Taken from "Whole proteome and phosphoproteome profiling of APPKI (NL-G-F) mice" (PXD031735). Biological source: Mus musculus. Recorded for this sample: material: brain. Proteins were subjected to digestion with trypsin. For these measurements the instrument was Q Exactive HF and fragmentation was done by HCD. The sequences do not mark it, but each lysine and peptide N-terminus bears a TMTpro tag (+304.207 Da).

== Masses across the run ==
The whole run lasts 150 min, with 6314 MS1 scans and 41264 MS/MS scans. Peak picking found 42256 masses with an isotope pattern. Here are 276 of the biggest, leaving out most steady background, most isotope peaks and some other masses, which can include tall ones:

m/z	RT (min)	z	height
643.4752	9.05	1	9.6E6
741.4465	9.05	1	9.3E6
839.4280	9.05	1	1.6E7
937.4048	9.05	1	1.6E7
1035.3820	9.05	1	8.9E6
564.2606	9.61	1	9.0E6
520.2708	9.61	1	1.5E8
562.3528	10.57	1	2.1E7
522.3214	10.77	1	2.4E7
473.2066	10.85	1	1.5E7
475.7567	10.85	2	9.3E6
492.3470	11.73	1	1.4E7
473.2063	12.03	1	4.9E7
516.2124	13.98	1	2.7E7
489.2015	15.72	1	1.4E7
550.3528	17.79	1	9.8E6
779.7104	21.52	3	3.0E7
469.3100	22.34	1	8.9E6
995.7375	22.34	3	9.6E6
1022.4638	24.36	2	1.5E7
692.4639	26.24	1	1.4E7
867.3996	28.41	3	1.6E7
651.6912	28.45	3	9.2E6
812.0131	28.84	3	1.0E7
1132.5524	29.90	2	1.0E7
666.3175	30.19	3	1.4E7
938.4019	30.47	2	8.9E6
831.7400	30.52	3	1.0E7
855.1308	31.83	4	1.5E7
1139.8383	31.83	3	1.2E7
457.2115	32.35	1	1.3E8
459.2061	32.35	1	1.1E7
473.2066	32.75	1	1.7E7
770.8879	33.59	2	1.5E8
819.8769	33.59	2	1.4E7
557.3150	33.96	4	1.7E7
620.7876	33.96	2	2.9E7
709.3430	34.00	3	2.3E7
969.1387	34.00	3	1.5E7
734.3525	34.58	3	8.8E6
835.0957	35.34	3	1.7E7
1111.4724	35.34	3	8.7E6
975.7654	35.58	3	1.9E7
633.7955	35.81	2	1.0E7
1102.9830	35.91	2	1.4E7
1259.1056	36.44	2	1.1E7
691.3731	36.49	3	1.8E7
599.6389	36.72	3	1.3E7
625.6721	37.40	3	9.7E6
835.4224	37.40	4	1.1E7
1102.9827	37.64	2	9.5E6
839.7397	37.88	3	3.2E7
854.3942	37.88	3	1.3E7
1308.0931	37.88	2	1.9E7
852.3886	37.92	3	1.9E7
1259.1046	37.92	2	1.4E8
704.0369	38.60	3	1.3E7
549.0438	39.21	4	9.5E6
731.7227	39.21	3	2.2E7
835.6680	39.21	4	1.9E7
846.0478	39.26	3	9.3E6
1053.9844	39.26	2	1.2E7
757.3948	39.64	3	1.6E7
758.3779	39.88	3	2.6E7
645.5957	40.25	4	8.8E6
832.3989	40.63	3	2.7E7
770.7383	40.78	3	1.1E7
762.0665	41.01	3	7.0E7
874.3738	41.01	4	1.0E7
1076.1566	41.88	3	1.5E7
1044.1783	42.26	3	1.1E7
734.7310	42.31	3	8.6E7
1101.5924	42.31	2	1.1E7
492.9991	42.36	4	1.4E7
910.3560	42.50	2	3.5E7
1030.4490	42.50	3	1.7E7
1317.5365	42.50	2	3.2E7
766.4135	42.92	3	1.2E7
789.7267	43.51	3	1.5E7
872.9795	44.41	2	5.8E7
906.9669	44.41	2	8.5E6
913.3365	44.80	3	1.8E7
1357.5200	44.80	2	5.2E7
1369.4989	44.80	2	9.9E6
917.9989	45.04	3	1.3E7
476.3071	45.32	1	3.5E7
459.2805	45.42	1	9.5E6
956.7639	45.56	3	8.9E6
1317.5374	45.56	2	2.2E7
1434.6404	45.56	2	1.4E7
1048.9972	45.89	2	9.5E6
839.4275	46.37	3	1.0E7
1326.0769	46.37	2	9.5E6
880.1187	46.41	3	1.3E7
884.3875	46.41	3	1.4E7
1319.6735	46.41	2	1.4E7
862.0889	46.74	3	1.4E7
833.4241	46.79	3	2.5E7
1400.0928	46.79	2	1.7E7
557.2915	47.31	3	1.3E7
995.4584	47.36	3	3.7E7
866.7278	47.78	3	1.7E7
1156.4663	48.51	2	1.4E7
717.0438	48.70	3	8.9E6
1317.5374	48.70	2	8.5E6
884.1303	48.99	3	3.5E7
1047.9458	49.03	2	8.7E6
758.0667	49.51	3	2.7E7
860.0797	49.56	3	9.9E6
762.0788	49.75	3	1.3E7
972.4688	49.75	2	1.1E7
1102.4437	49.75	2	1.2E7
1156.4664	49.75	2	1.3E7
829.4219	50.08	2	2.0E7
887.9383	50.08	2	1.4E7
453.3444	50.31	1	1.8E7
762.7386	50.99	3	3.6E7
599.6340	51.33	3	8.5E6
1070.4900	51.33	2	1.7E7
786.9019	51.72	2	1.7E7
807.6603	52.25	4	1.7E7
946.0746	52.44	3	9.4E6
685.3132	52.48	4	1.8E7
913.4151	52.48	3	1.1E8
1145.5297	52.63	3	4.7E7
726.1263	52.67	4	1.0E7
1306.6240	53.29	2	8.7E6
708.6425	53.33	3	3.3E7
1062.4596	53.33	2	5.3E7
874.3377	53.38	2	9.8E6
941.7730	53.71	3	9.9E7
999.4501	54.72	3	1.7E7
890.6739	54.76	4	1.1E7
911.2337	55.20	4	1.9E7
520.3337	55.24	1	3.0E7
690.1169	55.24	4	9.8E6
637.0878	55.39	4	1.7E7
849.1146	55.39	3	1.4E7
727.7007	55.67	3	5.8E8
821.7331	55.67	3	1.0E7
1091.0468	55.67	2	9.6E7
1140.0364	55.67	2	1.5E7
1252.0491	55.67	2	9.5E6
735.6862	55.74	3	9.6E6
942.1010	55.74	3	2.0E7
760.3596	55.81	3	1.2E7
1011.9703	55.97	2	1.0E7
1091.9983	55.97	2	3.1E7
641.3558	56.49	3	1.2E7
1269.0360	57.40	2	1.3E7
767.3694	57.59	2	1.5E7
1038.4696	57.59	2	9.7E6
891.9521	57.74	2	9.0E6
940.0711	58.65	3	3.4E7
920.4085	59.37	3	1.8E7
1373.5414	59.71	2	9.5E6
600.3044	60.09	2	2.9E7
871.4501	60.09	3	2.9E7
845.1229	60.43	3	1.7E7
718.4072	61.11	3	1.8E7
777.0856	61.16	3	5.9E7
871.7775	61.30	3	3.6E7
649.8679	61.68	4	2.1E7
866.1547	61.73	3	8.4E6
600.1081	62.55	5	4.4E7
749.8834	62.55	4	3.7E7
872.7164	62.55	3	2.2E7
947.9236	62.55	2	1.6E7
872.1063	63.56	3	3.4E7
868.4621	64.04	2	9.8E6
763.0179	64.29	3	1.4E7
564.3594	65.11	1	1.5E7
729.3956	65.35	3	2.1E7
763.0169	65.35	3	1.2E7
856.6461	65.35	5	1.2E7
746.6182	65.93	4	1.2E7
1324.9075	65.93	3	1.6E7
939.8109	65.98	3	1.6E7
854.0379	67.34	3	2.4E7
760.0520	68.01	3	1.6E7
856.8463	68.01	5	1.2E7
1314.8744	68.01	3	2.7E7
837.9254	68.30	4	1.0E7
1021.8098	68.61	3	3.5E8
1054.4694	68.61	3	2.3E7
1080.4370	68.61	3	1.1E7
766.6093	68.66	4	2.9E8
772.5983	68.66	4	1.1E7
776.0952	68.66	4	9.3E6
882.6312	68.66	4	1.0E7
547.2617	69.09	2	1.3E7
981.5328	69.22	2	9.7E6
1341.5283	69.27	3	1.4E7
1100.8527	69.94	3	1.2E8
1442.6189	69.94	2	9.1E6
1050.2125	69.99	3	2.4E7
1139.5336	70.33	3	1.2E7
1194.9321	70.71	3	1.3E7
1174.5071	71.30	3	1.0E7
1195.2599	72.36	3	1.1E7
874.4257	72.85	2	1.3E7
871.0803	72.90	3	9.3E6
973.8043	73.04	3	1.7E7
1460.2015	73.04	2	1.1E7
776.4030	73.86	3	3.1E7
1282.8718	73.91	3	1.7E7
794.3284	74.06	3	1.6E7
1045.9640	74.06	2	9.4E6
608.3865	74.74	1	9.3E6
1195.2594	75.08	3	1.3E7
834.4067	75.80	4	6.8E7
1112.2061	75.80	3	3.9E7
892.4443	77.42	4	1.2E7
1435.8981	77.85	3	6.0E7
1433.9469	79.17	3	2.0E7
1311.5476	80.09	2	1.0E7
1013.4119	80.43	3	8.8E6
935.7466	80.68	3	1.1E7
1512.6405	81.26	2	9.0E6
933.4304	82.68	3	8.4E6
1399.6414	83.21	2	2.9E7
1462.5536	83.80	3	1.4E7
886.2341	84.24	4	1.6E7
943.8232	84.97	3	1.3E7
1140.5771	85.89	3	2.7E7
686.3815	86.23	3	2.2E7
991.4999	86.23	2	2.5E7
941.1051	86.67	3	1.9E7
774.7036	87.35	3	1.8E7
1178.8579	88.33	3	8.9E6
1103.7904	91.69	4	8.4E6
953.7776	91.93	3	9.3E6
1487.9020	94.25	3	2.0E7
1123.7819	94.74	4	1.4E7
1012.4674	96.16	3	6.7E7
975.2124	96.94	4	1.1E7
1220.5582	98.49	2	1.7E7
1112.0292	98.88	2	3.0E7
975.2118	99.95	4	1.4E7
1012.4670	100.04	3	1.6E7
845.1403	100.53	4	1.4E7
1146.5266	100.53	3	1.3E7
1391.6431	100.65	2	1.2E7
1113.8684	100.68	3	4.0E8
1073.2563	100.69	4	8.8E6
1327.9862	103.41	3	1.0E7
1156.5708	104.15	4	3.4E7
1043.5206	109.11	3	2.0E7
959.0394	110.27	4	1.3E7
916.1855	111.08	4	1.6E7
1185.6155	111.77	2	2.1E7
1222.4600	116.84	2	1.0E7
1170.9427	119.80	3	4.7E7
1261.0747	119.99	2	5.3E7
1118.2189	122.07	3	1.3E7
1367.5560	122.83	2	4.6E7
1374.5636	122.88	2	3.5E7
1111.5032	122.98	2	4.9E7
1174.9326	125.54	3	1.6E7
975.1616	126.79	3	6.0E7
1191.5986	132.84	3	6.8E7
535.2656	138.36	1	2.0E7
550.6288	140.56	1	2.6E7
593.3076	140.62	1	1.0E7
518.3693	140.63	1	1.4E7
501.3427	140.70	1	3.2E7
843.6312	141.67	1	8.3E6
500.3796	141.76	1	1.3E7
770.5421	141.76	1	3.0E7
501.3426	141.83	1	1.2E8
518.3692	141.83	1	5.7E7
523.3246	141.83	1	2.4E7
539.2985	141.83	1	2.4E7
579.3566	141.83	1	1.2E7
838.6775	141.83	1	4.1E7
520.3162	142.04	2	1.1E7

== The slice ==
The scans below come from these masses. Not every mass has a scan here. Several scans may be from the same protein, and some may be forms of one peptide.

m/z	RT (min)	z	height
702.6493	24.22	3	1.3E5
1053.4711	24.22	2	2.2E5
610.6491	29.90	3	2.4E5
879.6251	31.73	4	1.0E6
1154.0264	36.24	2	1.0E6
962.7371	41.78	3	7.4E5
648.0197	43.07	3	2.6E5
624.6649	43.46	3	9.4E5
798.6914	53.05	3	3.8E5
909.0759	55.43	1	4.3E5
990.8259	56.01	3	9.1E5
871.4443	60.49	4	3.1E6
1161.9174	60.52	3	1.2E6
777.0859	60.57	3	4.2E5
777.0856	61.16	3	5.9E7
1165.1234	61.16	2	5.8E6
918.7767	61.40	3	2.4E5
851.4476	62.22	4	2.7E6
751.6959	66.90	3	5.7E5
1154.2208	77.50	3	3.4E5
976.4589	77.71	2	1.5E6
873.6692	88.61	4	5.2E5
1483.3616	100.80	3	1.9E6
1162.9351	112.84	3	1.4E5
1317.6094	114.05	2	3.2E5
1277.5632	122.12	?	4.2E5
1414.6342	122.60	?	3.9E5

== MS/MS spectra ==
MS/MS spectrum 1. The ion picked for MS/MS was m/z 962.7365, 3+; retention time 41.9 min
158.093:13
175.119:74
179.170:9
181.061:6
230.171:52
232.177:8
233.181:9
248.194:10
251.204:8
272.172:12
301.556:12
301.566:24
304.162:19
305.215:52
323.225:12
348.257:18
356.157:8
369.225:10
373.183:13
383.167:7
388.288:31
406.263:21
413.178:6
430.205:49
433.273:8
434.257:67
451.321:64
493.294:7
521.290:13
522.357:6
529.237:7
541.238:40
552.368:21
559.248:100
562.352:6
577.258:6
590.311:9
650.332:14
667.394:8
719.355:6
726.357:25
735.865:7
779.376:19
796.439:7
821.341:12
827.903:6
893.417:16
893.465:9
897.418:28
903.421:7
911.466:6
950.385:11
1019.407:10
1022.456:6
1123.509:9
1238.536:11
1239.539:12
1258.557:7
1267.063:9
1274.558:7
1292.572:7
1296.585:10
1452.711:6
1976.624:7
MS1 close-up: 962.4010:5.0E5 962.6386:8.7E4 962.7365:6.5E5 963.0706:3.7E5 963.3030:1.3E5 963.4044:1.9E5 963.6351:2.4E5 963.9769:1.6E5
Interpretation: ESEENETDKS(ph)EFDEGS(ph)ER at M+1
ID confidence: 0.98
Protein: 17S U2 SnRNP complex component HTATSF1 (Htatsf1, Q8BGC0)
Fragment assignments:
158.093: y1-NH3
175.119: y1
304.162: y2
305.215: whole tag
373.183: y3-H3PO4
406.263: a1
430.205: y4-H3PO4
434.257: b1
493.294: a2
521.290: b2
559.248: y5-H3PO4
650.332: b3
779.376: b4
821.341: y7-H3PO4
893.417: b5
950.385: y8-H3PO4
1022.456: b6
1123.509: b7
1238.536: b8
1239.539: b8 isotope

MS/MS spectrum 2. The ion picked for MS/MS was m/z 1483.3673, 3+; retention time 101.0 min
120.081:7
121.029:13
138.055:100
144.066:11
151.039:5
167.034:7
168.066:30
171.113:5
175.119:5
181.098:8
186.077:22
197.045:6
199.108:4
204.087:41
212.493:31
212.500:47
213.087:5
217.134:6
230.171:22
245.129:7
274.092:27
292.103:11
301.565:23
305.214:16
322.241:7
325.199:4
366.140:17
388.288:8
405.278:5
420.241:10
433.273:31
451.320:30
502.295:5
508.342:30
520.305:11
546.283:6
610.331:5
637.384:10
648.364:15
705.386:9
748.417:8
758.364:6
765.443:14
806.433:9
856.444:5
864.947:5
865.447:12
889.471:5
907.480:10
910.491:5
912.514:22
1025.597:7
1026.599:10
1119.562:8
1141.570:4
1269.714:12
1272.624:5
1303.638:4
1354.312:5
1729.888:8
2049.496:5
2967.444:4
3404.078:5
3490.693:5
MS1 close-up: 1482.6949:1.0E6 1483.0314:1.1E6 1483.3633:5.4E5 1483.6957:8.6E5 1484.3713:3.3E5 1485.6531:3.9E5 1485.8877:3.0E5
Interpretation: QSQGTTPDTT(ph)PARTPTEEGT(ph)PTSEQNPFLFQEGK at M+2
ID confidence: 0.25
Alternative assignments: QSQGTTPDTTPART(ph)PTEEGT(ph)PTSEQNPFLFQEGK at M+2, 0.10; QSQGTTPDT(ph)TPARTPTEEGT(ph)PTSEQNPFLFQEGK at M+2, 0.10; QSQGTTPDTT(ph)PARTPTEEGTPTS(ph)EQNPFLFQEGK at M+2, 0.10; other, 0.45
Localization is not certain.
Protein: Ankyrin-2 (Ank2, Q8C8R3), if the peptide is right
Fragment assignments, assuming the first:
120.081: imm(F)
305.214: whole tag
325.199: int. PAR
405.278: a1
433.273: b1
451.320: y1
502.295: b2-H2O
508.342: y2
520.305: b2
637.384: y3
648.364: b3
705.386: b4
748.417: y4-NH3
765.443: y4
806.433: b5
864.947: b14-H3PO4++
865.447: b14-H3PO4++ isotope
889.471: b6-H2O
907.480: b6
912.514: y5
1025.597: y6
1026.599: y6 isotope
1119.562: b8
1269.714: y8
1303.638: b10-H3PO4

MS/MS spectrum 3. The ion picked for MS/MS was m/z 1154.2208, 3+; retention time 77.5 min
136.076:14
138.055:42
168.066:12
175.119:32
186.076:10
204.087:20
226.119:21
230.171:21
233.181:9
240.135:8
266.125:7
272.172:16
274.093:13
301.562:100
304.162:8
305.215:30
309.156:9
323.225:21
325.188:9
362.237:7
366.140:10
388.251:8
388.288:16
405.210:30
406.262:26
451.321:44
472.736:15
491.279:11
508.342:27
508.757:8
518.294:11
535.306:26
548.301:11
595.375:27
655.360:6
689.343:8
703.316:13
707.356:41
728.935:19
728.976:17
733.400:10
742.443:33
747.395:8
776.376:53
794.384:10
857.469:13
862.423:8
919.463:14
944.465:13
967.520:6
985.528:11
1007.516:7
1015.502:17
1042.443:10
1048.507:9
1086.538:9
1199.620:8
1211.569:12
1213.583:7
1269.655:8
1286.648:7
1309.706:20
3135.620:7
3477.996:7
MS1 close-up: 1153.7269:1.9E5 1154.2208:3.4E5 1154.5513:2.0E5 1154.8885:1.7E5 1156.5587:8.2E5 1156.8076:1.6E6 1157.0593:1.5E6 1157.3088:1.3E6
Interpretation: TEGDS(ph)PAAALSPQM(ox)HQEPVQQDFSGK at M+1
ID confidence: 0.98
Protein: Ankyrin-2 (Ank2, Q8C8R3)
Fragment assignments:
240.135: int. PAA
305.215: whole tag
325.188: int. PVQ
406.262: b1
451.321: y1
508.342: y2
535.306: b2
595.375: y3
655.360: y9++
689.343: b4-H2O
707.356: b4
742.443: y4
776.376: b5-H3PO4
857.469: y5
944.465: b7-H3PO4
967.520: y6-H2O
985.528: y6
1015.502: b8-H3PO4
1042.443: b7
1086.538: b9-H3PO4
1199.620: b10-H3PO4
1286.648: b11-H3PO4
1309.706: y9

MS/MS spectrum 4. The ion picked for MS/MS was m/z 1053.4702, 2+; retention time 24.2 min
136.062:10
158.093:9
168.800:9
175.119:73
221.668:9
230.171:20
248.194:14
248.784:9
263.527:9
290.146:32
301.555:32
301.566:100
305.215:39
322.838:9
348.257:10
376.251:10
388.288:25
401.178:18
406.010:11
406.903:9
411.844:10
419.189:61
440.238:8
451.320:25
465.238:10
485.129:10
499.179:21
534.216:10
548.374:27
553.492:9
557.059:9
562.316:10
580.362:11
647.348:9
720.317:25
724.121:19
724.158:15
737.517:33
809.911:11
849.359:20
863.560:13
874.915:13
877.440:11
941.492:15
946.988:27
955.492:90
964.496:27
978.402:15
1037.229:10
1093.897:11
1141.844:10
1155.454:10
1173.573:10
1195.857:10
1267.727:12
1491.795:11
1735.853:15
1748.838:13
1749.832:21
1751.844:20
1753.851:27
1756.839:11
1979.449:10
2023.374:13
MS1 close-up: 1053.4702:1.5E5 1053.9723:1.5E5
Interpretation: KGS(ph)S(ph)EESVDEDR
ID confidence: 0.99
Protein: Ankyrin-2 (Ank2, Q8C8R3)
Fragment assignments:
158.093: y1-NH3
175.119: y1
290.146: y2
305.215: whole tag
401.178: y3-H2O
419.189: y3
534.216: y4
720.317: y6
737.517: b1
849.359: y7
863.560: b3-H3PO4
978.402: y8

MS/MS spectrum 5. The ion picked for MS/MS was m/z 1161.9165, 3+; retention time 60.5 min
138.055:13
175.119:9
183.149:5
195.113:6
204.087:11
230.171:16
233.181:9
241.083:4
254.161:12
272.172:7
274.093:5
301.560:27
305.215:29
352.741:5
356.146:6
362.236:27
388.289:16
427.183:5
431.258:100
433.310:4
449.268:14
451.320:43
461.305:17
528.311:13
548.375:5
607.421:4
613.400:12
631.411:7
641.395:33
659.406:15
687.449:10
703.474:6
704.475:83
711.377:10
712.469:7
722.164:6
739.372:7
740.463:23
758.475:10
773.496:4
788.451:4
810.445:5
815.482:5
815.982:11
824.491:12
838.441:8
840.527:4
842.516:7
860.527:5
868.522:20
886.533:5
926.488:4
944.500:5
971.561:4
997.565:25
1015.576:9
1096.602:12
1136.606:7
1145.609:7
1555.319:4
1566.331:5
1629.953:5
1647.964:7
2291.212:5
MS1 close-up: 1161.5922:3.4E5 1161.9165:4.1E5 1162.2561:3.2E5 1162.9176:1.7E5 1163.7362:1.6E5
Interpretation: GS(ph)PIVQEPEEASEPKEESS(ph)PRK at M+1
ID confidence: 0.98
Protein: Ankyrin-2 (Ank2, Q8C8R3)
Fragment assignments:
254.161: int. PR
305.215: whole tag
352.741: y3++
356.146: int. EPE
362.236: b1
427.183: int. PEEA
431.258: b2-H3PO4
433.310: y1-H2O
451.320: y1
528.311: b3-H3PO4
607.421: y2
641.395: b4-H3PO4
659.406: int. EPK
687.449: y3-NH3
704.475: y3
711.377: a4
739.372: b4
740.463: b5-H3PO4
773.496: y4-H3PO4
788.451: int. EPKE
810.445: a5
824.491: y9-H3PO4++
838.441: b5
860.527: y5-H3PO4
868.522: b6-H3PO4
997.565: b7-H3PO4
1145.609: y15-H3PO4++
1647.964: y9-H3PO4

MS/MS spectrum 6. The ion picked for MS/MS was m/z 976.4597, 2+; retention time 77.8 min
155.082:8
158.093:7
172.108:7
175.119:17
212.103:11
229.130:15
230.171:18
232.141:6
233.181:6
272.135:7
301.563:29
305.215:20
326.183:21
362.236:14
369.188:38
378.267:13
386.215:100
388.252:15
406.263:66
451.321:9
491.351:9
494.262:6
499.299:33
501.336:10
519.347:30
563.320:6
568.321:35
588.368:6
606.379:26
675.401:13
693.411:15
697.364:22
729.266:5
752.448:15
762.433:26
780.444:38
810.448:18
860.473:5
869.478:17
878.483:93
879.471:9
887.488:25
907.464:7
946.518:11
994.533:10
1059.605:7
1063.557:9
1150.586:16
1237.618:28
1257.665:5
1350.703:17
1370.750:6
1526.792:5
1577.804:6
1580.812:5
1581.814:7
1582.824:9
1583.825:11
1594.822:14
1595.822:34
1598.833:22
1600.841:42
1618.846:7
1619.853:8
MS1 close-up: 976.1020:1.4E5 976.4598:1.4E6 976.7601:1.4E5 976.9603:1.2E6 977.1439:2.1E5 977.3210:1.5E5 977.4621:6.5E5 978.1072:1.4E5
Interpretation: TISSSPS(ph)IES(ph)LPGGR
ID confidence: 0.60
Alternative assignments: TISSS(ph)PSIES(ph)LPGGR, 0.40
Localization is not certain.
Protein: TBC1 domain family member 5 (Tbc1d5, Q80XQ2)
Fragment assignments, assuming the first:
155.082: int. PG
158.093: y1-NH3
175.119: y1
212.103: int. PGG
232.141: y2
272.135: y3-NH3
305.215: whole tag
369.188: y4-NH3
378.267: a1
386.215: y4
406.263: b1
491.351: a2
499.299: y5
501.336: b2-H2O
519.347: b2
568.321: y6-H3PO4
588.368: b3-H2O
606.379: b3
675.401: b4-H2O
693.411: b4
697.364: y7-H3PO4
752.448: a5
762.433: b5-H2O
780.444: b5
810.448: y8-H3PO4
946.518: b7-H3PO4
1059.605: b8-H3PO4

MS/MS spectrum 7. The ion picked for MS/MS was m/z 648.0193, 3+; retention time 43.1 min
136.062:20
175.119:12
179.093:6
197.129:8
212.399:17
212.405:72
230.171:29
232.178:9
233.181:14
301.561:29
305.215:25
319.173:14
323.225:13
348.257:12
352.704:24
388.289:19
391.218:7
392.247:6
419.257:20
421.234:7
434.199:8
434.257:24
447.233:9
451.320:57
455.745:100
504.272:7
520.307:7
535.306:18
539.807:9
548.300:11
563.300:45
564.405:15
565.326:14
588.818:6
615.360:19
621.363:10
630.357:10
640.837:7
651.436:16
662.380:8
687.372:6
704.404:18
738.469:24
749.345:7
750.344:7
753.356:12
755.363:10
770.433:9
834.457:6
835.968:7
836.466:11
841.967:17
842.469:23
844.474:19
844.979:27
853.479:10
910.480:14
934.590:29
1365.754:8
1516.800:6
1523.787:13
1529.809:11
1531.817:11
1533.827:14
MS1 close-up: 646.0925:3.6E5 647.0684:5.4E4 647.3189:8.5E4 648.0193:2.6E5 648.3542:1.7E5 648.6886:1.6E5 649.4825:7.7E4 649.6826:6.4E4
Interpretation: NERHS(ph)PVSSLK
ID confidence: 0.99
Protein: Ankyrin-2 (Ank2, Q8C8R3)
Fragment assignments:
305.215: whole tag
352.704: b3++
419.257: b1
421.234: b4++
451.320: y1
455.745: b5-H3PO4++
504.272: b6-H3PO4++
520.307: a2
548.300: b2
564.405: y2
615.360: precursor-H3PO4+++
640.837: b9-H3PO4++
651.436: y3
687.372: b3-NH3
704.404: b3
738.469: y4
910.480: b5-H3PO4
934.590: y6
1523.787: y10

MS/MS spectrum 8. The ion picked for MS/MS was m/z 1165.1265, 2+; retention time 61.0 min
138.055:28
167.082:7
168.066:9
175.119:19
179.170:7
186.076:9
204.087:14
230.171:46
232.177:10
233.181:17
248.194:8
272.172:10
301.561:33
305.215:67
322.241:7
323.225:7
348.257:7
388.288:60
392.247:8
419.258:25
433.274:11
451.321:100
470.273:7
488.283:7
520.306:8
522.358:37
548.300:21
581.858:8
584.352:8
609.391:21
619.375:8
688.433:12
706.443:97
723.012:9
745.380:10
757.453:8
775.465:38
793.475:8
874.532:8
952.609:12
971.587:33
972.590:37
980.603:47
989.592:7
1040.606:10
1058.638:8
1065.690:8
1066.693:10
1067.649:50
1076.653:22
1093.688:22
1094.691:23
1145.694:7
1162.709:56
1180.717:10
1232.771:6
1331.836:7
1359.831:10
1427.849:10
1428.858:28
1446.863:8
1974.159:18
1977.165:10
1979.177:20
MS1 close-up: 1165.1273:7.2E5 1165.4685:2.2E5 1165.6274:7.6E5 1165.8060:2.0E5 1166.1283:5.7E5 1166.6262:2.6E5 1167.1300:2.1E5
Interpretation: NEKLS(ph)PVS(ph)PSAK
ID confidence: 0.99
Protein: Ankyrin-2 (Ank2, Q8C8R3)
Fragment assignments:
305.215: whole tag
419.258: b1
451.321: y1
520.306: a2
522.358: y2
548.300: b2
609.391: y3
688.433: y4-H2O
706.443: y4
775.465: y5-H3PO4
874.532: y6-H3PO4
952.609: a3
971.587: y7-H3PO4
972.590: y7-H3PO4 isotope
980.603: b3
1065.690: a4
1066.693: a4 isotope
1076.653: b4-NH3
1093.688: b4
1094.691: b4 isotope
1162.709: b5-H3PO4

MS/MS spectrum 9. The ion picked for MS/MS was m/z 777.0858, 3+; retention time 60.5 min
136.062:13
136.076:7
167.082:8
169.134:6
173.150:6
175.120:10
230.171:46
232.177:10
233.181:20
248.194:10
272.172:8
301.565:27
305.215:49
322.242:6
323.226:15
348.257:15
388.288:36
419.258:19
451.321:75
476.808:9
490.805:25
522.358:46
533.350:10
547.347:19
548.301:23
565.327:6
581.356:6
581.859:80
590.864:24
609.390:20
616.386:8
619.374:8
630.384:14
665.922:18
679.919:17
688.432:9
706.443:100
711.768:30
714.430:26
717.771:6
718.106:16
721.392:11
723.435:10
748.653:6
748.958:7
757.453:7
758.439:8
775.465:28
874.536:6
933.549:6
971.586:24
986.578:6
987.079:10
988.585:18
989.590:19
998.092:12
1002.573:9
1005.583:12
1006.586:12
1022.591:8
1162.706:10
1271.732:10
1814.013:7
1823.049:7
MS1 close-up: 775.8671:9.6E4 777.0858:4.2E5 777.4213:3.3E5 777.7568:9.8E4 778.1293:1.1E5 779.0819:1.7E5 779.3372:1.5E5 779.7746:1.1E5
The same neutral mass as scan 8, at another charge and at about the same time. The peaks in common include scan 8's b1, b2, y1, y2, y3 and y4.
Interpretation: NEKLS(ph)PVS(ph)PSAK
ID confidence: 0.99
Protein: Ankyrin-2 (Ank2, Q8C8R3)
Fragment assignments:
305.215: whole tag
419.258: b1
451.321: y1
490.805: b3++
522.358: y2
547.347: b4++
548.301: b2
581.859: b5-H3PO4++
609.390: y3
630.384: b6-H3PO4++
679.919: b7-H3PO4++
688.432: y4-H2O
706.443: y4
775.465: y5-H3PO4
874.536: y6-H3PO4
971.586: y7-H3PO4
1162.706: b5-H3PO4

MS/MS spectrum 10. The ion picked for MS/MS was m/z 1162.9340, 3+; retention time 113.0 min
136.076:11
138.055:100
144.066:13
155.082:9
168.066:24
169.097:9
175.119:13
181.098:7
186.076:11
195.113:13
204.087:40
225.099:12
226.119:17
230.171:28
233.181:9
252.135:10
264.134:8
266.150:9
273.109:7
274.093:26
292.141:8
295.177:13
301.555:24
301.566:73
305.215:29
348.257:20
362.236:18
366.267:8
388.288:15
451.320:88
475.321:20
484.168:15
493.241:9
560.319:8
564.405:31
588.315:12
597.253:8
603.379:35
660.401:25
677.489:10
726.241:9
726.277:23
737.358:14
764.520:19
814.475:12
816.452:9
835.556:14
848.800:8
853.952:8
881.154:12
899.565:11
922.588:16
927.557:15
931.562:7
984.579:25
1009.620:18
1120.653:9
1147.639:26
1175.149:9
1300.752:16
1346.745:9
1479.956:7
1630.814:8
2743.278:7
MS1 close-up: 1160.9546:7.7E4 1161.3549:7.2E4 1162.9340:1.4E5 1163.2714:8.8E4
Interpretation: GLQGPGLGYPTS(ph)STEDLQPGHSSASLIK at M+1
ID confidence: 0.30
Alternative assignments: GLQGPGLGYPTSS(ph)TEDLQPGHSSASLIK at M+1, 0.25; GLQGPGLGYPT(ph)SSTEDLQPGHSSASLIK at M+1, 0.25; GLQGPGLGYPTSST(ph)EDLQPGHSSASLIK at M+1, 0.15
Localization is not certain.
Protein: UPF0606 protein KIAA1549 (Kiaa1549, Q68FD9)
Fragment assignments, assuming the first:
136.076: imm(Y)
292.141: int. PGH
305.215: whole tag
362.236: b1
451.320: y1
475.321: b2
564.405: y2
603.379: b3
660.401: b4
677.489: y3
764.520: y4
814.475: b6
835.556: y5
899.565: a7
922.588: y6
927.557: b7
984.579: b8
1009.620: y7
1147.639: b9
1300.752: y10

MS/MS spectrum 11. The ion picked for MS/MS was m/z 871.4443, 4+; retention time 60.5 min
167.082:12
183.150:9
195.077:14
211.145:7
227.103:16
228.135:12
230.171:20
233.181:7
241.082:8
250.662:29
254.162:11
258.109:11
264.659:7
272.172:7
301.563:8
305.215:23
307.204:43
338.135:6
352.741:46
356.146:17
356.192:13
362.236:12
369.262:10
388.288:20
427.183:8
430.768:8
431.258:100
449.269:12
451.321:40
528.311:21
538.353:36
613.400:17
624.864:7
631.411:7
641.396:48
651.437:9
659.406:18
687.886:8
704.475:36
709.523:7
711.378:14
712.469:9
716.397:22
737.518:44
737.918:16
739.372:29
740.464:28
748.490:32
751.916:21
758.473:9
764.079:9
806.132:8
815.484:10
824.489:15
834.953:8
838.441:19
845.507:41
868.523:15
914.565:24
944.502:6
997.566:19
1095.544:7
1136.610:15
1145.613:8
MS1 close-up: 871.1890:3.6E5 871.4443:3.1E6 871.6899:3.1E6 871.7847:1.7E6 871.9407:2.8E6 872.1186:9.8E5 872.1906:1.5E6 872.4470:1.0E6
Interpretation: GS(ph)PIVQEPEEASEPKEESS(ph)PRK
ID confidence: 0.85
Alternative assignments: other, 0.15
Protein: Ankyrin-2 (Ank2, Q8C8R3)
Fragment assignments:
305.215: whole tag
338.135: int. EPE-H2O
352.741: y3++
356.146: int. EPE
362.236: b1
427.183: int. PEEA
430.768: y5-H3PO4++
431.258: b2-H3PO4
451.321: y1
528.311: b3-H3PO4
641.396: b4-H3PO4
659.406: int. EPK
704.475: y3
711.378: a4
739.372: b4
740.464: b5-H3PO4
824.489: y9-H3PO4++
838.441: b5
868.523: b6-H3PO4
997.566: b7-H3PO4
1095.544: b7
1145.613: y15-H3PO4++

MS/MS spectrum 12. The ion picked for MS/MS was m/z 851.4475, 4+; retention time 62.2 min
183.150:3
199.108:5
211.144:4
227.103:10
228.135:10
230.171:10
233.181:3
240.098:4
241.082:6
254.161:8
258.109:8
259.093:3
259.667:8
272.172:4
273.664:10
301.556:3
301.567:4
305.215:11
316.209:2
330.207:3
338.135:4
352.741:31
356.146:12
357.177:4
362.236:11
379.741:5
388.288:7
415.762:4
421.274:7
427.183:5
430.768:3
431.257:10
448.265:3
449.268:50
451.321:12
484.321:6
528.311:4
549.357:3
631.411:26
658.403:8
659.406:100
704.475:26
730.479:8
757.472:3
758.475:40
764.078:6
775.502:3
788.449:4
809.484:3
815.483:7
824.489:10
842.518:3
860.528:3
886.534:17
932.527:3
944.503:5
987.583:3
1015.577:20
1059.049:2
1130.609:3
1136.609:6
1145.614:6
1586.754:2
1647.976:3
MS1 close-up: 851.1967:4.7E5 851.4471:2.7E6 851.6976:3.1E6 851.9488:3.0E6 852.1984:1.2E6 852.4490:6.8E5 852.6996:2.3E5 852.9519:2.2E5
Compared with scan 11, this peptide measures about 79.99 Da lighter. Recurring here: that scan's b1, y1, y3 and y3++. Shifted by that mass: that scan's b7 to 1015.577.
Interpretation: GSPIVQEPEEASEPKEESS(ph)PRK
ID confidence: 0.95
Alternative assignments: GSPIVQEPEEASEPKEES(ph)SPRK, 0.05
Localization is not certain.
Protein: Ankyrin-2 (Ank2, Q8C8R3)
Fragment assignments, assuming the first:
183.150: int. PI-CO
199.108: int. EP-CO
211.144: int. PI
227.103: int. EP
228.135: int. VQ
240.098: int. QE-H2O
241.082: int. EE-H2O
254.161: int. PR
258.109: int. QE
259.093: int. EE
305.215: whole tag
338.135: int. EPE-H2O
352.741: y3++
356.146: int. EPE
357.177: int. VQE
362.236: b1
421.274: a2
427.183: int. PEEA
430.768: y5-H3PO4++
431.257: b2-H2O
449.268: b2
451.321: y1
528.311: b3-H2O
631.411: a4
659.406: b4
704.475: y3
730.479: a5
758.475: b5
788.449: int. EPKE
824.489: y9-H3PO4++
860.528: y5-H3PO4
886.534: b6
932.527: y11-H3PO4++
987.583: a7
1015.577: b7
1145.614: y15-H3PO4++
1647.976: y9-H3PO4

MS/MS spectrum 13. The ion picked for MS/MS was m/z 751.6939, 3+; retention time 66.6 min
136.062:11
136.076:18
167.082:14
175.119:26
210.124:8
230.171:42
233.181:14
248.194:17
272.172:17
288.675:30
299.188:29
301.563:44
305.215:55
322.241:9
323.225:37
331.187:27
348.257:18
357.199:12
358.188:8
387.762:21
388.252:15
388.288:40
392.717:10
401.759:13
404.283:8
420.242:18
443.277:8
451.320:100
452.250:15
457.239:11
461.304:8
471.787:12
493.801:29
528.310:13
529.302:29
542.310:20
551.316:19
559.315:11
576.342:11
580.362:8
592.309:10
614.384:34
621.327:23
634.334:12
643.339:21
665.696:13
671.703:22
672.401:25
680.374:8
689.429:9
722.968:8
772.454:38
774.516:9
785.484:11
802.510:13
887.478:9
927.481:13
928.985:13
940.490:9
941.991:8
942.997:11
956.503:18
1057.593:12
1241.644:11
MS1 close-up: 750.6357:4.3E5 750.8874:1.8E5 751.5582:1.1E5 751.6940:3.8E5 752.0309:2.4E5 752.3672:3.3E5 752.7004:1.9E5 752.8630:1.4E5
Interpretation: DRLIT(ph)TDS(ph)DGTYK
ID confidence: 0.85
Alternative assignments: DRLITT(ph)DS(ph)DGTYK, 0.10
Localization is not certain.
Protein: UPF0606 protein KIAA1549 (Kiaa1549, Q68FD9)
Fragment assignments, assuming the first:
136.076: imm(Y)
288.675: b2++
305.215: whole tag
401.759: b4++
420.242: b1
443.277: b5-H3PO4++
451.320: y1
493.801: b6-H3PO4++
551.316: b7-H3PO4++
559.315: b2-NH3
576.342: b2
614.384: y2
672.401: b3-NH3
689.429: b3
772.454: y4
774.516: a4
785.484: b4-NH3
802.510: b4
887.478: y5
956.503: y6-H3PO4

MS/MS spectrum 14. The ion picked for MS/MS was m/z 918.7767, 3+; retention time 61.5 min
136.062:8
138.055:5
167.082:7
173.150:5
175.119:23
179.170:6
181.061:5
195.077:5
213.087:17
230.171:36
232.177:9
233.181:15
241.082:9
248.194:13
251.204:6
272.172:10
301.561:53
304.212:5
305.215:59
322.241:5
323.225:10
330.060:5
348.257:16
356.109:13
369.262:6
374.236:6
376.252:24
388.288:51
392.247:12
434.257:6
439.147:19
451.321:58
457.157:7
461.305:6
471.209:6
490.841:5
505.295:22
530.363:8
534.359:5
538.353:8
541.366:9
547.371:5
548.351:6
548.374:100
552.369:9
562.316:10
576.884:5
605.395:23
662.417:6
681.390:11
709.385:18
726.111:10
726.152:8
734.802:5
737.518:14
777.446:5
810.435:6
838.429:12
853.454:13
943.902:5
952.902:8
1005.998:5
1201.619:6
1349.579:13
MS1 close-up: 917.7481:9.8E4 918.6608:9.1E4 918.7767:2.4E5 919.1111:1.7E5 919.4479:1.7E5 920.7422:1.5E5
Interpretation: AEGFES(ph)ES(ph)EDGATKPK
ID confidence: 0.99
Protein: Ankyrin-2 (Ank2, Q8C8R3)
Fragment assignments:
305.215: whole tag
348.257: a1
376.252: b1
451.321: y1
490.841: y3++
505.295: b2
530.363: y2-H2O
541.366: y4++
548.374: y2
562.316: b3
576.884: y5++
605.395: y6++
662.417: int. GATK
681.390: a4
709.385: b4
810.435: a5
838.429: b5

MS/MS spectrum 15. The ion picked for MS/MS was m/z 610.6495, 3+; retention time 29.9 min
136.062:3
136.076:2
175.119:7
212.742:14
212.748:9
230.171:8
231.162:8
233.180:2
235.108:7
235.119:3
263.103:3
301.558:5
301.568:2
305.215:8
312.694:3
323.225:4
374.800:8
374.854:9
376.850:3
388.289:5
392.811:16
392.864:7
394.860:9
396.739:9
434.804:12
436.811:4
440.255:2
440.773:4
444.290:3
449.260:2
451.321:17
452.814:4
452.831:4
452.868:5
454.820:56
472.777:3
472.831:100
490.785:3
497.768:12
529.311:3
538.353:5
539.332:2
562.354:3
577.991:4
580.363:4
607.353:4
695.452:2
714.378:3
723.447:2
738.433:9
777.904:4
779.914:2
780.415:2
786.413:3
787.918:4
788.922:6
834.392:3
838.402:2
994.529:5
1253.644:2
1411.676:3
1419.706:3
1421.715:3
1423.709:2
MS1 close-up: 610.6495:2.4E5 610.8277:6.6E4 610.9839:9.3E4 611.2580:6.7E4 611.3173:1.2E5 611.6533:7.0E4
Interpretation: RYVS(ph)SDGTEK
ID confidence: 0.95
Protein: Ankyrin-2 (Ank2, Q8C8R3)
Fragment assignments:
136.076: imm(Y)
231.162: b1++
305.215: whole tag
312.694: b2++
396.739: b4-H3PO4++
440.255: b5-H3PO4++
451.321: y1
497.768: b6-H3PO4++
562.354: y2-H2O
577.991: precursor-H3PO4+++
580.363: y2
607.353: b2-NH3
695.452: a3
723.447: b3
738.433: y4
994.529: b6-H3PO4

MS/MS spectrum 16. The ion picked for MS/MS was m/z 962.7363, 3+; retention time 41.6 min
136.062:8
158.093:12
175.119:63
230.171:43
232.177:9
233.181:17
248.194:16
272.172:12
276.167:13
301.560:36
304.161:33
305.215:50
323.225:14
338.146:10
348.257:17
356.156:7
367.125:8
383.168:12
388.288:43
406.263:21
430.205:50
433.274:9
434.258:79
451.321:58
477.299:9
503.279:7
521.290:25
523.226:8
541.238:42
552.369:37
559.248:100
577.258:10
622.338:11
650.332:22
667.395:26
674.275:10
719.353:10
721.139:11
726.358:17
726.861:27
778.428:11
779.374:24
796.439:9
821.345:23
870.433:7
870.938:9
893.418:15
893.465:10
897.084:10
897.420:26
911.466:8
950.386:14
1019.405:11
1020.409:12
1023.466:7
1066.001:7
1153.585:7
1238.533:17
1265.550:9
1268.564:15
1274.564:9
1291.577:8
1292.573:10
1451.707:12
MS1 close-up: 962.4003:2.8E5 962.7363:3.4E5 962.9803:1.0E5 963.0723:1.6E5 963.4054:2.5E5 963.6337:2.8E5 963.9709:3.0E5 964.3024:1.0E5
Interpretation: ESEENETDKS(ph)EFDEGS(ph)ER at M+1
ID confidence: 0.80
Alternative assignments: ESEENET(ph)DKSEFDEGS(ph)ER at M+1, 0.15
Localization is not certain.
Protein: 17S U2 SnRNP complex component HTATSF1 (Htatsf1, Q8BGC0)
Fragment assignments, assuming the first:
158.093: y1-NH3
175.119: y1
304.161: y2
305.215: whole tag
406.263: a1
430.205: y4-H3PO4
434.258: b1
503.279: b2-H2O
521.290: b2
559.248: y5-H3PO4
622.338: a3
650.332: b3
674.275: y6-H3PO4
778.428: int. ETDK
779.374: b4
821.345: y7-H3PO4
870.433: b10-H3PO4++
870.938: b10-H3PO4++ isotope
893.418: b5
950.386: y8-H3PO4
1066.001: b13-H3PO4++
1238.533: b8

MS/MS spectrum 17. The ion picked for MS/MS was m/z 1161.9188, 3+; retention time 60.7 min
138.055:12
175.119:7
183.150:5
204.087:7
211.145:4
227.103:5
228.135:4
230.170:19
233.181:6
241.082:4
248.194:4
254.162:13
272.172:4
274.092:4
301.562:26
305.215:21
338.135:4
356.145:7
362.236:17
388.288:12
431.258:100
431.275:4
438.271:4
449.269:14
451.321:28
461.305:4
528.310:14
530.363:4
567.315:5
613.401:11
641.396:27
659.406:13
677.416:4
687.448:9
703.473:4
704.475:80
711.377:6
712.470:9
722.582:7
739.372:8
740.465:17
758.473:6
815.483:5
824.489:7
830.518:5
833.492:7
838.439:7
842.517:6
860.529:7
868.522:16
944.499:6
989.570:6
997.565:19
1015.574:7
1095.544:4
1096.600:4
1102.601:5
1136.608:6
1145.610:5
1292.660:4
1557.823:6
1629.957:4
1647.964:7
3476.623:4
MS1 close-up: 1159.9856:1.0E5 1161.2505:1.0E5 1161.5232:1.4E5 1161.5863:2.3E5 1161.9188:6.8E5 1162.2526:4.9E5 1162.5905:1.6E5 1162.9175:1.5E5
Interpretation: GS(ph)PIVQEPEEASEPKEESS(ph)PRK at M+1
ID confidence: 0.95
Protein: Ankyrin-2 (Ank2, Q8C8R3)
Fragment assignments:
183.150: int. PI-CO
211.145: int. PI
227.103: int. EP
228.135: int. VQ
254.162: int. PR
305.215: whole tag
338.135: int. EPE-H2O
356.145: int. EPE
362.236: b1
431.258: b2-H3PO4
438.271: int. PIVQ
451.321: y1
528.310: b3-H3PO4
530.363: int. PK
567.315: int. PIVQE
641.396: b4-H3PO4
659.406: int. EPK
687.448: y3-NH3
704.475: y3
711.377: a4
739.372: b4
740.465: b5-H3PO4
824.489: y9-H3PO4++
838.439: b5
860.529: y5-H3PO4
868.522: b6-H3PO4
989.570: y6-H3PO4
997.565: b7-H3PO4
1095.544: b7
1145.610: y15-H3PO4++
1647.964: y9-H3PO4

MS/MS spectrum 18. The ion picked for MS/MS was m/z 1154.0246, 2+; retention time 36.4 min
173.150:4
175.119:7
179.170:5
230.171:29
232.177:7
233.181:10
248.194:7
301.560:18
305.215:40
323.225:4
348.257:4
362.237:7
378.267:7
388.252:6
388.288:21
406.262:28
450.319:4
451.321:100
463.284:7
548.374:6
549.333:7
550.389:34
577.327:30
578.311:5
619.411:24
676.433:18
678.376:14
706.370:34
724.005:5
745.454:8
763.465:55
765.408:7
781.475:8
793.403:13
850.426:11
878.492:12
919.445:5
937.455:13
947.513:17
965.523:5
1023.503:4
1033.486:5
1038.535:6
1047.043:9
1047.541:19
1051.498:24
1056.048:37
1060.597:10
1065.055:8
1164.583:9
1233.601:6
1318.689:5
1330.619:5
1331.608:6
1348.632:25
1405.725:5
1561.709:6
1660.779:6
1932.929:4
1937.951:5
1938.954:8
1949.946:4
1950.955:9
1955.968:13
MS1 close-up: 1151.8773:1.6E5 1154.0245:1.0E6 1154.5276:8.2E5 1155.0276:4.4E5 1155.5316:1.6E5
Interpretation: TGNESGSNLS(ph)DSGS(ph)VK
ID confidence: 0.98
Protein: CAP-Gly domain-containing linker protein 2 (Clip2, Q9Z0H8)
Fragment assignments:
305.215: whole tag
378.267: a1
406.262: b1
451.321: y1
463.284: b2
549.333: a3
550.389: y2
577.327: b3
619.411: y3-H3PO4
676.433: y4-H3PO4
678.376: a4
706.370: b4
763.465: y5-H3PO4
765.408: a5
793.403: b5
850.426: b6
878.492: y6-H3PO4
919.445: b7-H2O
937.455: b7
1023.503: a8
1033.486: b8-H2O
1051.498: b8
1164.583: b9
1233.601: b10-H3PO4
1348.632: b11-H3PO4

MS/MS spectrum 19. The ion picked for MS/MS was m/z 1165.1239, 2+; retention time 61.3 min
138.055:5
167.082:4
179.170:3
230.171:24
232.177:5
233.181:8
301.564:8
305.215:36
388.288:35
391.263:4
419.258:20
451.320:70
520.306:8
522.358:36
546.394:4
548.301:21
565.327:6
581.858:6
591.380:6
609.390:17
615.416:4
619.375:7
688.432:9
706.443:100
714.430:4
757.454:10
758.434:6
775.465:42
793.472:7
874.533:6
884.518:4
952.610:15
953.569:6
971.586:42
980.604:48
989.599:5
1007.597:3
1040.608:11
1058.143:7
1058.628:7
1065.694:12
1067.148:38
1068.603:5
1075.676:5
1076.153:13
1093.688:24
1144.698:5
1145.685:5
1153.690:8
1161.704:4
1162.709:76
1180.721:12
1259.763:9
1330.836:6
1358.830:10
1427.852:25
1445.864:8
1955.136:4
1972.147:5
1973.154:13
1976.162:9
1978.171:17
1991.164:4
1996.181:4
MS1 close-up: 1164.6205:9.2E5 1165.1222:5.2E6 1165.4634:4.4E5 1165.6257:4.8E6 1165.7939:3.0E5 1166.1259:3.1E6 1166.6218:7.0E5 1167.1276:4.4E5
The same neutral mass as scan 9, at another charge. Shared peaks include scan 9's b1, b2, y1, y2, y3 and y4.
Interpretation: NEKLS(ph)PVS(ph)PSAK
ID confidence: 0.99
Protein: Ankyrin-2 (Ank2, Q8C8R3)
Fragment assignments:
305.215: whole tag
391.263: a1
419.258: b1
451.320: y1
520.306: a2
522.358: y2
546.394: int. KL
548.301: b2
591.380: y3-H2O
609.390: y3
688.432: y4-H2O
706.443: y4
775.465: y5-H3PO4
874.533: y6-H3PO4
952.610: a3
971.586: y7-H3PO4
980.604: b3
1065.694: a4
1075.676: b4-H2O
1093.688: b4
1162.709: b5-H3PO4
1259.763: b6-H3PO4
1358.830: b7-H3PO4

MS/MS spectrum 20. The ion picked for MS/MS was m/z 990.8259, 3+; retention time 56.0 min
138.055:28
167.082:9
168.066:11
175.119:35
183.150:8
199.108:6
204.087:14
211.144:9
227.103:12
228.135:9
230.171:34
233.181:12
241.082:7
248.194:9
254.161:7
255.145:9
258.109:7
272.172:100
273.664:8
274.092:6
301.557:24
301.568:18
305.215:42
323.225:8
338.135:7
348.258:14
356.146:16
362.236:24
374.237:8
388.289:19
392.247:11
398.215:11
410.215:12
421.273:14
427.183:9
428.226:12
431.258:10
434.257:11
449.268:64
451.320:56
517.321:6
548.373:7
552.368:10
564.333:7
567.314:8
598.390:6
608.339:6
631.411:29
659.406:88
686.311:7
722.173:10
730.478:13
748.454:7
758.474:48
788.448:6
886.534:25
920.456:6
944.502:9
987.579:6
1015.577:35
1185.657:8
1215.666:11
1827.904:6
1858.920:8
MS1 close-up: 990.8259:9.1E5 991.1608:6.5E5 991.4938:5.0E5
Against scan 12, this peptide measures about 432.31 Da lighter. Shared peaks include that scan's b1, b2, b4, b5, b6 and b7. Shifted by that mass: scan 12's y3 to 272.172 (y2 here).
Interpretation: GSPIVQEPEEASEPKEESS(ph)PR
ID confidence: 0.90
Alternative assignments: GSPIVQEPEEASEPKEES(ph)SPR, 0.05
Localization is not certain.
Protein: Ankyrin-2 (Ank2, Q8C8R3)
Fragment assignments, assuming the first:
175.119: y1
183.150: int. PI-CO
199.108: int. EP-CO
211.144: int. PI
227.103: int. EP
228.135: int. VQ
254.161: y2-H2O
255.145: y2-NH3
258.109: int. QE
272.172: y2
305.215: whole tag
338.135: int. EPE-H2O
356.146: int. EPE
362.236: b1
421.273: a2
427.183: int. PEEA
428.226: y4-H3PO4
431.258: b2-H2O
449.268: b2
567.314: int. PIVQE
608.339: y8-H3PO4++
631.411: a4
659.406: b4
686.311: y6-H3PO4
730.478: a5
758.474: b5
788.448: int. EPKE
886.534: b6
987.579: a7
1015.577: b7
1215.666: y8-H3PO4

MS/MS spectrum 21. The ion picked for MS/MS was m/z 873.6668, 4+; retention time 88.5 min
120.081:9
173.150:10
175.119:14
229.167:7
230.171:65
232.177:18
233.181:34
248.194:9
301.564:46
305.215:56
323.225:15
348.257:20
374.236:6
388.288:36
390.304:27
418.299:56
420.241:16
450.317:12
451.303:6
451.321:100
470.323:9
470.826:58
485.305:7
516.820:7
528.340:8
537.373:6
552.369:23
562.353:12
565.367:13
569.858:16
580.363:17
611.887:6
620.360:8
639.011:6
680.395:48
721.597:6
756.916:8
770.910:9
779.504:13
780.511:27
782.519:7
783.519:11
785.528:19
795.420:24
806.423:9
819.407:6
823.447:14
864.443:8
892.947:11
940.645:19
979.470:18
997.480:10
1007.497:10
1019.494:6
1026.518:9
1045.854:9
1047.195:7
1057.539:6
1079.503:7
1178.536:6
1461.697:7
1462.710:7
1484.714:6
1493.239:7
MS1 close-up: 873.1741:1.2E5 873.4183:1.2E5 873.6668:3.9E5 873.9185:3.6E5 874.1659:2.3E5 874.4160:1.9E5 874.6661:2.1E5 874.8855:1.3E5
Interpretation: LFDDS(ph)DEKEDEEDT(ph)DGKK
ID confidence: 0.99
Protein: 17S U2 SnRNP complex component HTATSF1 (Htatsf1, Q8BGC0)
Fragment assignments:
120.081: imm(F)
305.215: whole tag
390.304: a1
418.299: b1
451.321: y1
470.826: y3++
528.340: y4++
537.373: a2
565.367: b2
569.858: y5-H3PO4++
680.395: b3
770.910: b8-H3PO4++
795.420: b4
806.423: int. DEKE
864.443: b5-H3PO4
892.947: b10-H3PO4++
940.645: y3
979.470: b6-H3PO4
1079.503: b13-H3PO4++

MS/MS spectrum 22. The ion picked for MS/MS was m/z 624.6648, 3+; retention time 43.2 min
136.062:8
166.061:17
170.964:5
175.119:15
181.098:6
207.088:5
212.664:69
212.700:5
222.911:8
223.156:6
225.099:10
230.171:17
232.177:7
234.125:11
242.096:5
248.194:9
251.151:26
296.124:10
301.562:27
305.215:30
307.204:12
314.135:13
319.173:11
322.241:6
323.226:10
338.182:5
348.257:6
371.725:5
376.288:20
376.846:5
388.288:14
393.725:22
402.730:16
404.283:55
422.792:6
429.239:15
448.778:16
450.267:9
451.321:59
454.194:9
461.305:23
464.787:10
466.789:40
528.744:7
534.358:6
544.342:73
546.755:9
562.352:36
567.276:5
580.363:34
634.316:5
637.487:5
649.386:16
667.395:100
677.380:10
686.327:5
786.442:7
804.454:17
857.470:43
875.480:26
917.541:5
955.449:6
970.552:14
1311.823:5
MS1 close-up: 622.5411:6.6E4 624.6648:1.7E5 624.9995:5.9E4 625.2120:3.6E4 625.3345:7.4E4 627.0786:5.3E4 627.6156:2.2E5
Interpretation: VGT(ph)PTDIHSEK
ID confidence: 0.65
Alternative assignments: VGTPT(ph)DIHSEK, 0.30
Localization is not certain.
Protein: Ankyrin-2 (Ank2, Q8C8R3)
Fragment assignments, assuming the first:
207.088: int. HS-H2O
223.156: int. IH-CO
225.099: int. HS
251.151: int. IH
296.124: int. PTD-H2O
305.215: whole tag
314.135: int. PTD
338.182: int. IHS
376.288: a1
393.725: y4-H2O++
402.730: y4++
404.283: b1
450.267: y5-H2O++
451.321: y1
461.305: b2
544.342: b3-H3PO4
562.352: y2-H2O
580.363: y2
649.386: y3-H2O
667.395: y3
786.442: y4-H2O
804.454: y4
857.470: b6-H3PO4
917.541: y5
955.449: b6
970.552: b7-H3PO4

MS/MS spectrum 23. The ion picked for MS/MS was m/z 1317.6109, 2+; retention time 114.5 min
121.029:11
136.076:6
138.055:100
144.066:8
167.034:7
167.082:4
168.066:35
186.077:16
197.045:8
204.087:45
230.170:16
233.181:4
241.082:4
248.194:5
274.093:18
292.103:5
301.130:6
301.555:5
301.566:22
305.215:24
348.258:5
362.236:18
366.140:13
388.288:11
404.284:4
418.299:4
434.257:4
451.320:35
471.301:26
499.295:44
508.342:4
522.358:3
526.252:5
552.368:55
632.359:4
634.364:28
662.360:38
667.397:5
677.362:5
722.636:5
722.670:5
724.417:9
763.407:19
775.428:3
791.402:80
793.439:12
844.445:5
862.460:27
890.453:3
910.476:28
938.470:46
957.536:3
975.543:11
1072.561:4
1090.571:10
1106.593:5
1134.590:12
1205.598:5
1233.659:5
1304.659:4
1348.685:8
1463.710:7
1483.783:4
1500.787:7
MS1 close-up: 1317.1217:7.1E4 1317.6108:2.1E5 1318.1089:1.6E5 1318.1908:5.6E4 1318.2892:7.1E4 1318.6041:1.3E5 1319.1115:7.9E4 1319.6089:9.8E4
Interpretation: GHYEFPVVDDLS(ph)S(ph)GDTK
ID confidence: 0.99
Protein: UPF0606 protein KIAA1549 (Kiaa1549, Q68FD9)
Fragment assignments:
136.076: imm(Y)
301.130: int. HY
305.215: whole tag
362.236: b1
451.320: y1
471.301: a2
499.295: b2
526.252: int. PVVDD
552.368: y2
634.364: a3
662.360: b3
667.397: y3
724.417: y4
763.407: a4
791.402: b4
793.439: y5-H3PO4
910.476: a5
938.470: b5
1106.593: a7
1134.590: b7
1233.659: b8
1348.685: b9
1463.710: b10

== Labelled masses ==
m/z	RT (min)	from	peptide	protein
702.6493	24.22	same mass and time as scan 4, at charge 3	KGS(ph)S(ph)EESVDEDR	Ank2
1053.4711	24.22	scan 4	KGS(ph)S(ph)EESVDEDR	Ank2
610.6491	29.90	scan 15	RYVS(ph)SDGTEK	Ank2
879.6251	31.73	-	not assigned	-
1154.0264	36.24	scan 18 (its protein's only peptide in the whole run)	TGNESGSNLS(ph)DSGS(ph)VK	Clip2 (rests on one peptide)
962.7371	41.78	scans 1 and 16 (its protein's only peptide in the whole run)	ESEENETDKS(ph)EFDEGS(ph)ER at M+1	Htatsf1 (rests on one peptide)
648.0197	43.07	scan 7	NERHS(ph)PVSSLK	Ank2
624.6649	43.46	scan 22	VGT(ph)PTDIHSEK (site uncertain)	Ank2
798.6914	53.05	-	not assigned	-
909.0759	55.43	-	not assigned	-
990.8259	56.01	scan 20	GSPIVQEPEEASEPKEESS(ph)PR (site uncertain)	Ank2
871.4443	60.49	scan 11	GS(ph)PIVQEPEEASEPKEESS(ph)PRK	Ank2
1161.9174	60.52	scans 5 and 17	GS(ph)PIVQEPEEASEPKEESS(ph)PRK at M+1	Ank2
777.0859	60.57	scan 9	NEKLS(ph)PVS(ph)PSAK	Ank2
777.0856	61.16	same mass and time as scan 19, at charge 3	NEKLS(ph)PVS(ph)PSAK	Ank2
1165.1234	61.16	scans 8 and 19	NEKLS(ph)PVS(ph)PSAK	Ank2
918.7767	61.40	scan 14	AEGFES(ph)ES(ph)EDGATKPK	Ank2
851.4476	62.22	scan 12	GSPIVQEPEEASEPKEESS(ph)PRK (site uncertain)	Ank2
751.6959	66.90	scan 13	DRLIT(ph)TDS(ph)DGTYK (site uncertain)	Kiaa1549
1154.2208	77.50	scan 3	TEGDS(ph)PAAALSPQM(ox)HQEPVQQDFSGK at M+1	Ank2
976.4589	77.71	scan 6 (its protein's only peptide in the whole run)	TISSSPS(ph)IES(ph)LPGGR (site uncertain)	Tbc1d5 (rests on one peptide)
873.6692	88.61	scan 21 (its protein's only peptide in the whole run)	LFDDS(ph)DEKEDEEDT(ph)DGKK	Htatsf1 (rests on one peptide)
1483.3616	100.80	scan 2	QSQGTTPDTT(ph)PARTPTEEGT(ph)PTSEQNPFLFQEGK at M+2 (only a guess)	Ank2, if the peptide is right
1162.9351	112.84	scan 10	GLQGPGLGYPTS(ph)STEDLQPGHSSASLIK at M+1 (site uncertain)	Kiaa1549
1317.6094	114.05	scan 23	GHYEFPVVDDLS(ph)S(ph)GDTK	Kiaa1549
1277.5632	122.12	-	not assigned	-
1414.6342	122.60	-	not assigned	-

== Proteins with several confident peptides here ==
- Scans 1, 16 and 21: 2 peptides of 17S U2 SnRNP complex component HTATSF1 (Htatsf1, Q8BGC0). These scans cover residues 589-606 and 675-692 of its 757 residues.
- Scans 3, 4, 5, 7, 8, 9, 11, 12, 14, 15, 17, 19, 20 and 22: 9 peptides of Ankyrin-2 (Ank2, Q8C8R3). These scans cover residues 1697-1708, 1812-1823, 1847-1857, 2230-2240, 3374-3389, 3682-3707, 3763-3784 and 3847-3856 of its 3898 residues. Scan 2 may belong here too.
- Scans 10, 13 and 23: 3 peptides of UPF0606 protein KIAA1549 (Kiaa1549, Q68FD9). These scans cover residues 1532-1548, 1606-1618 and 1892-1919 of its 1940 residues.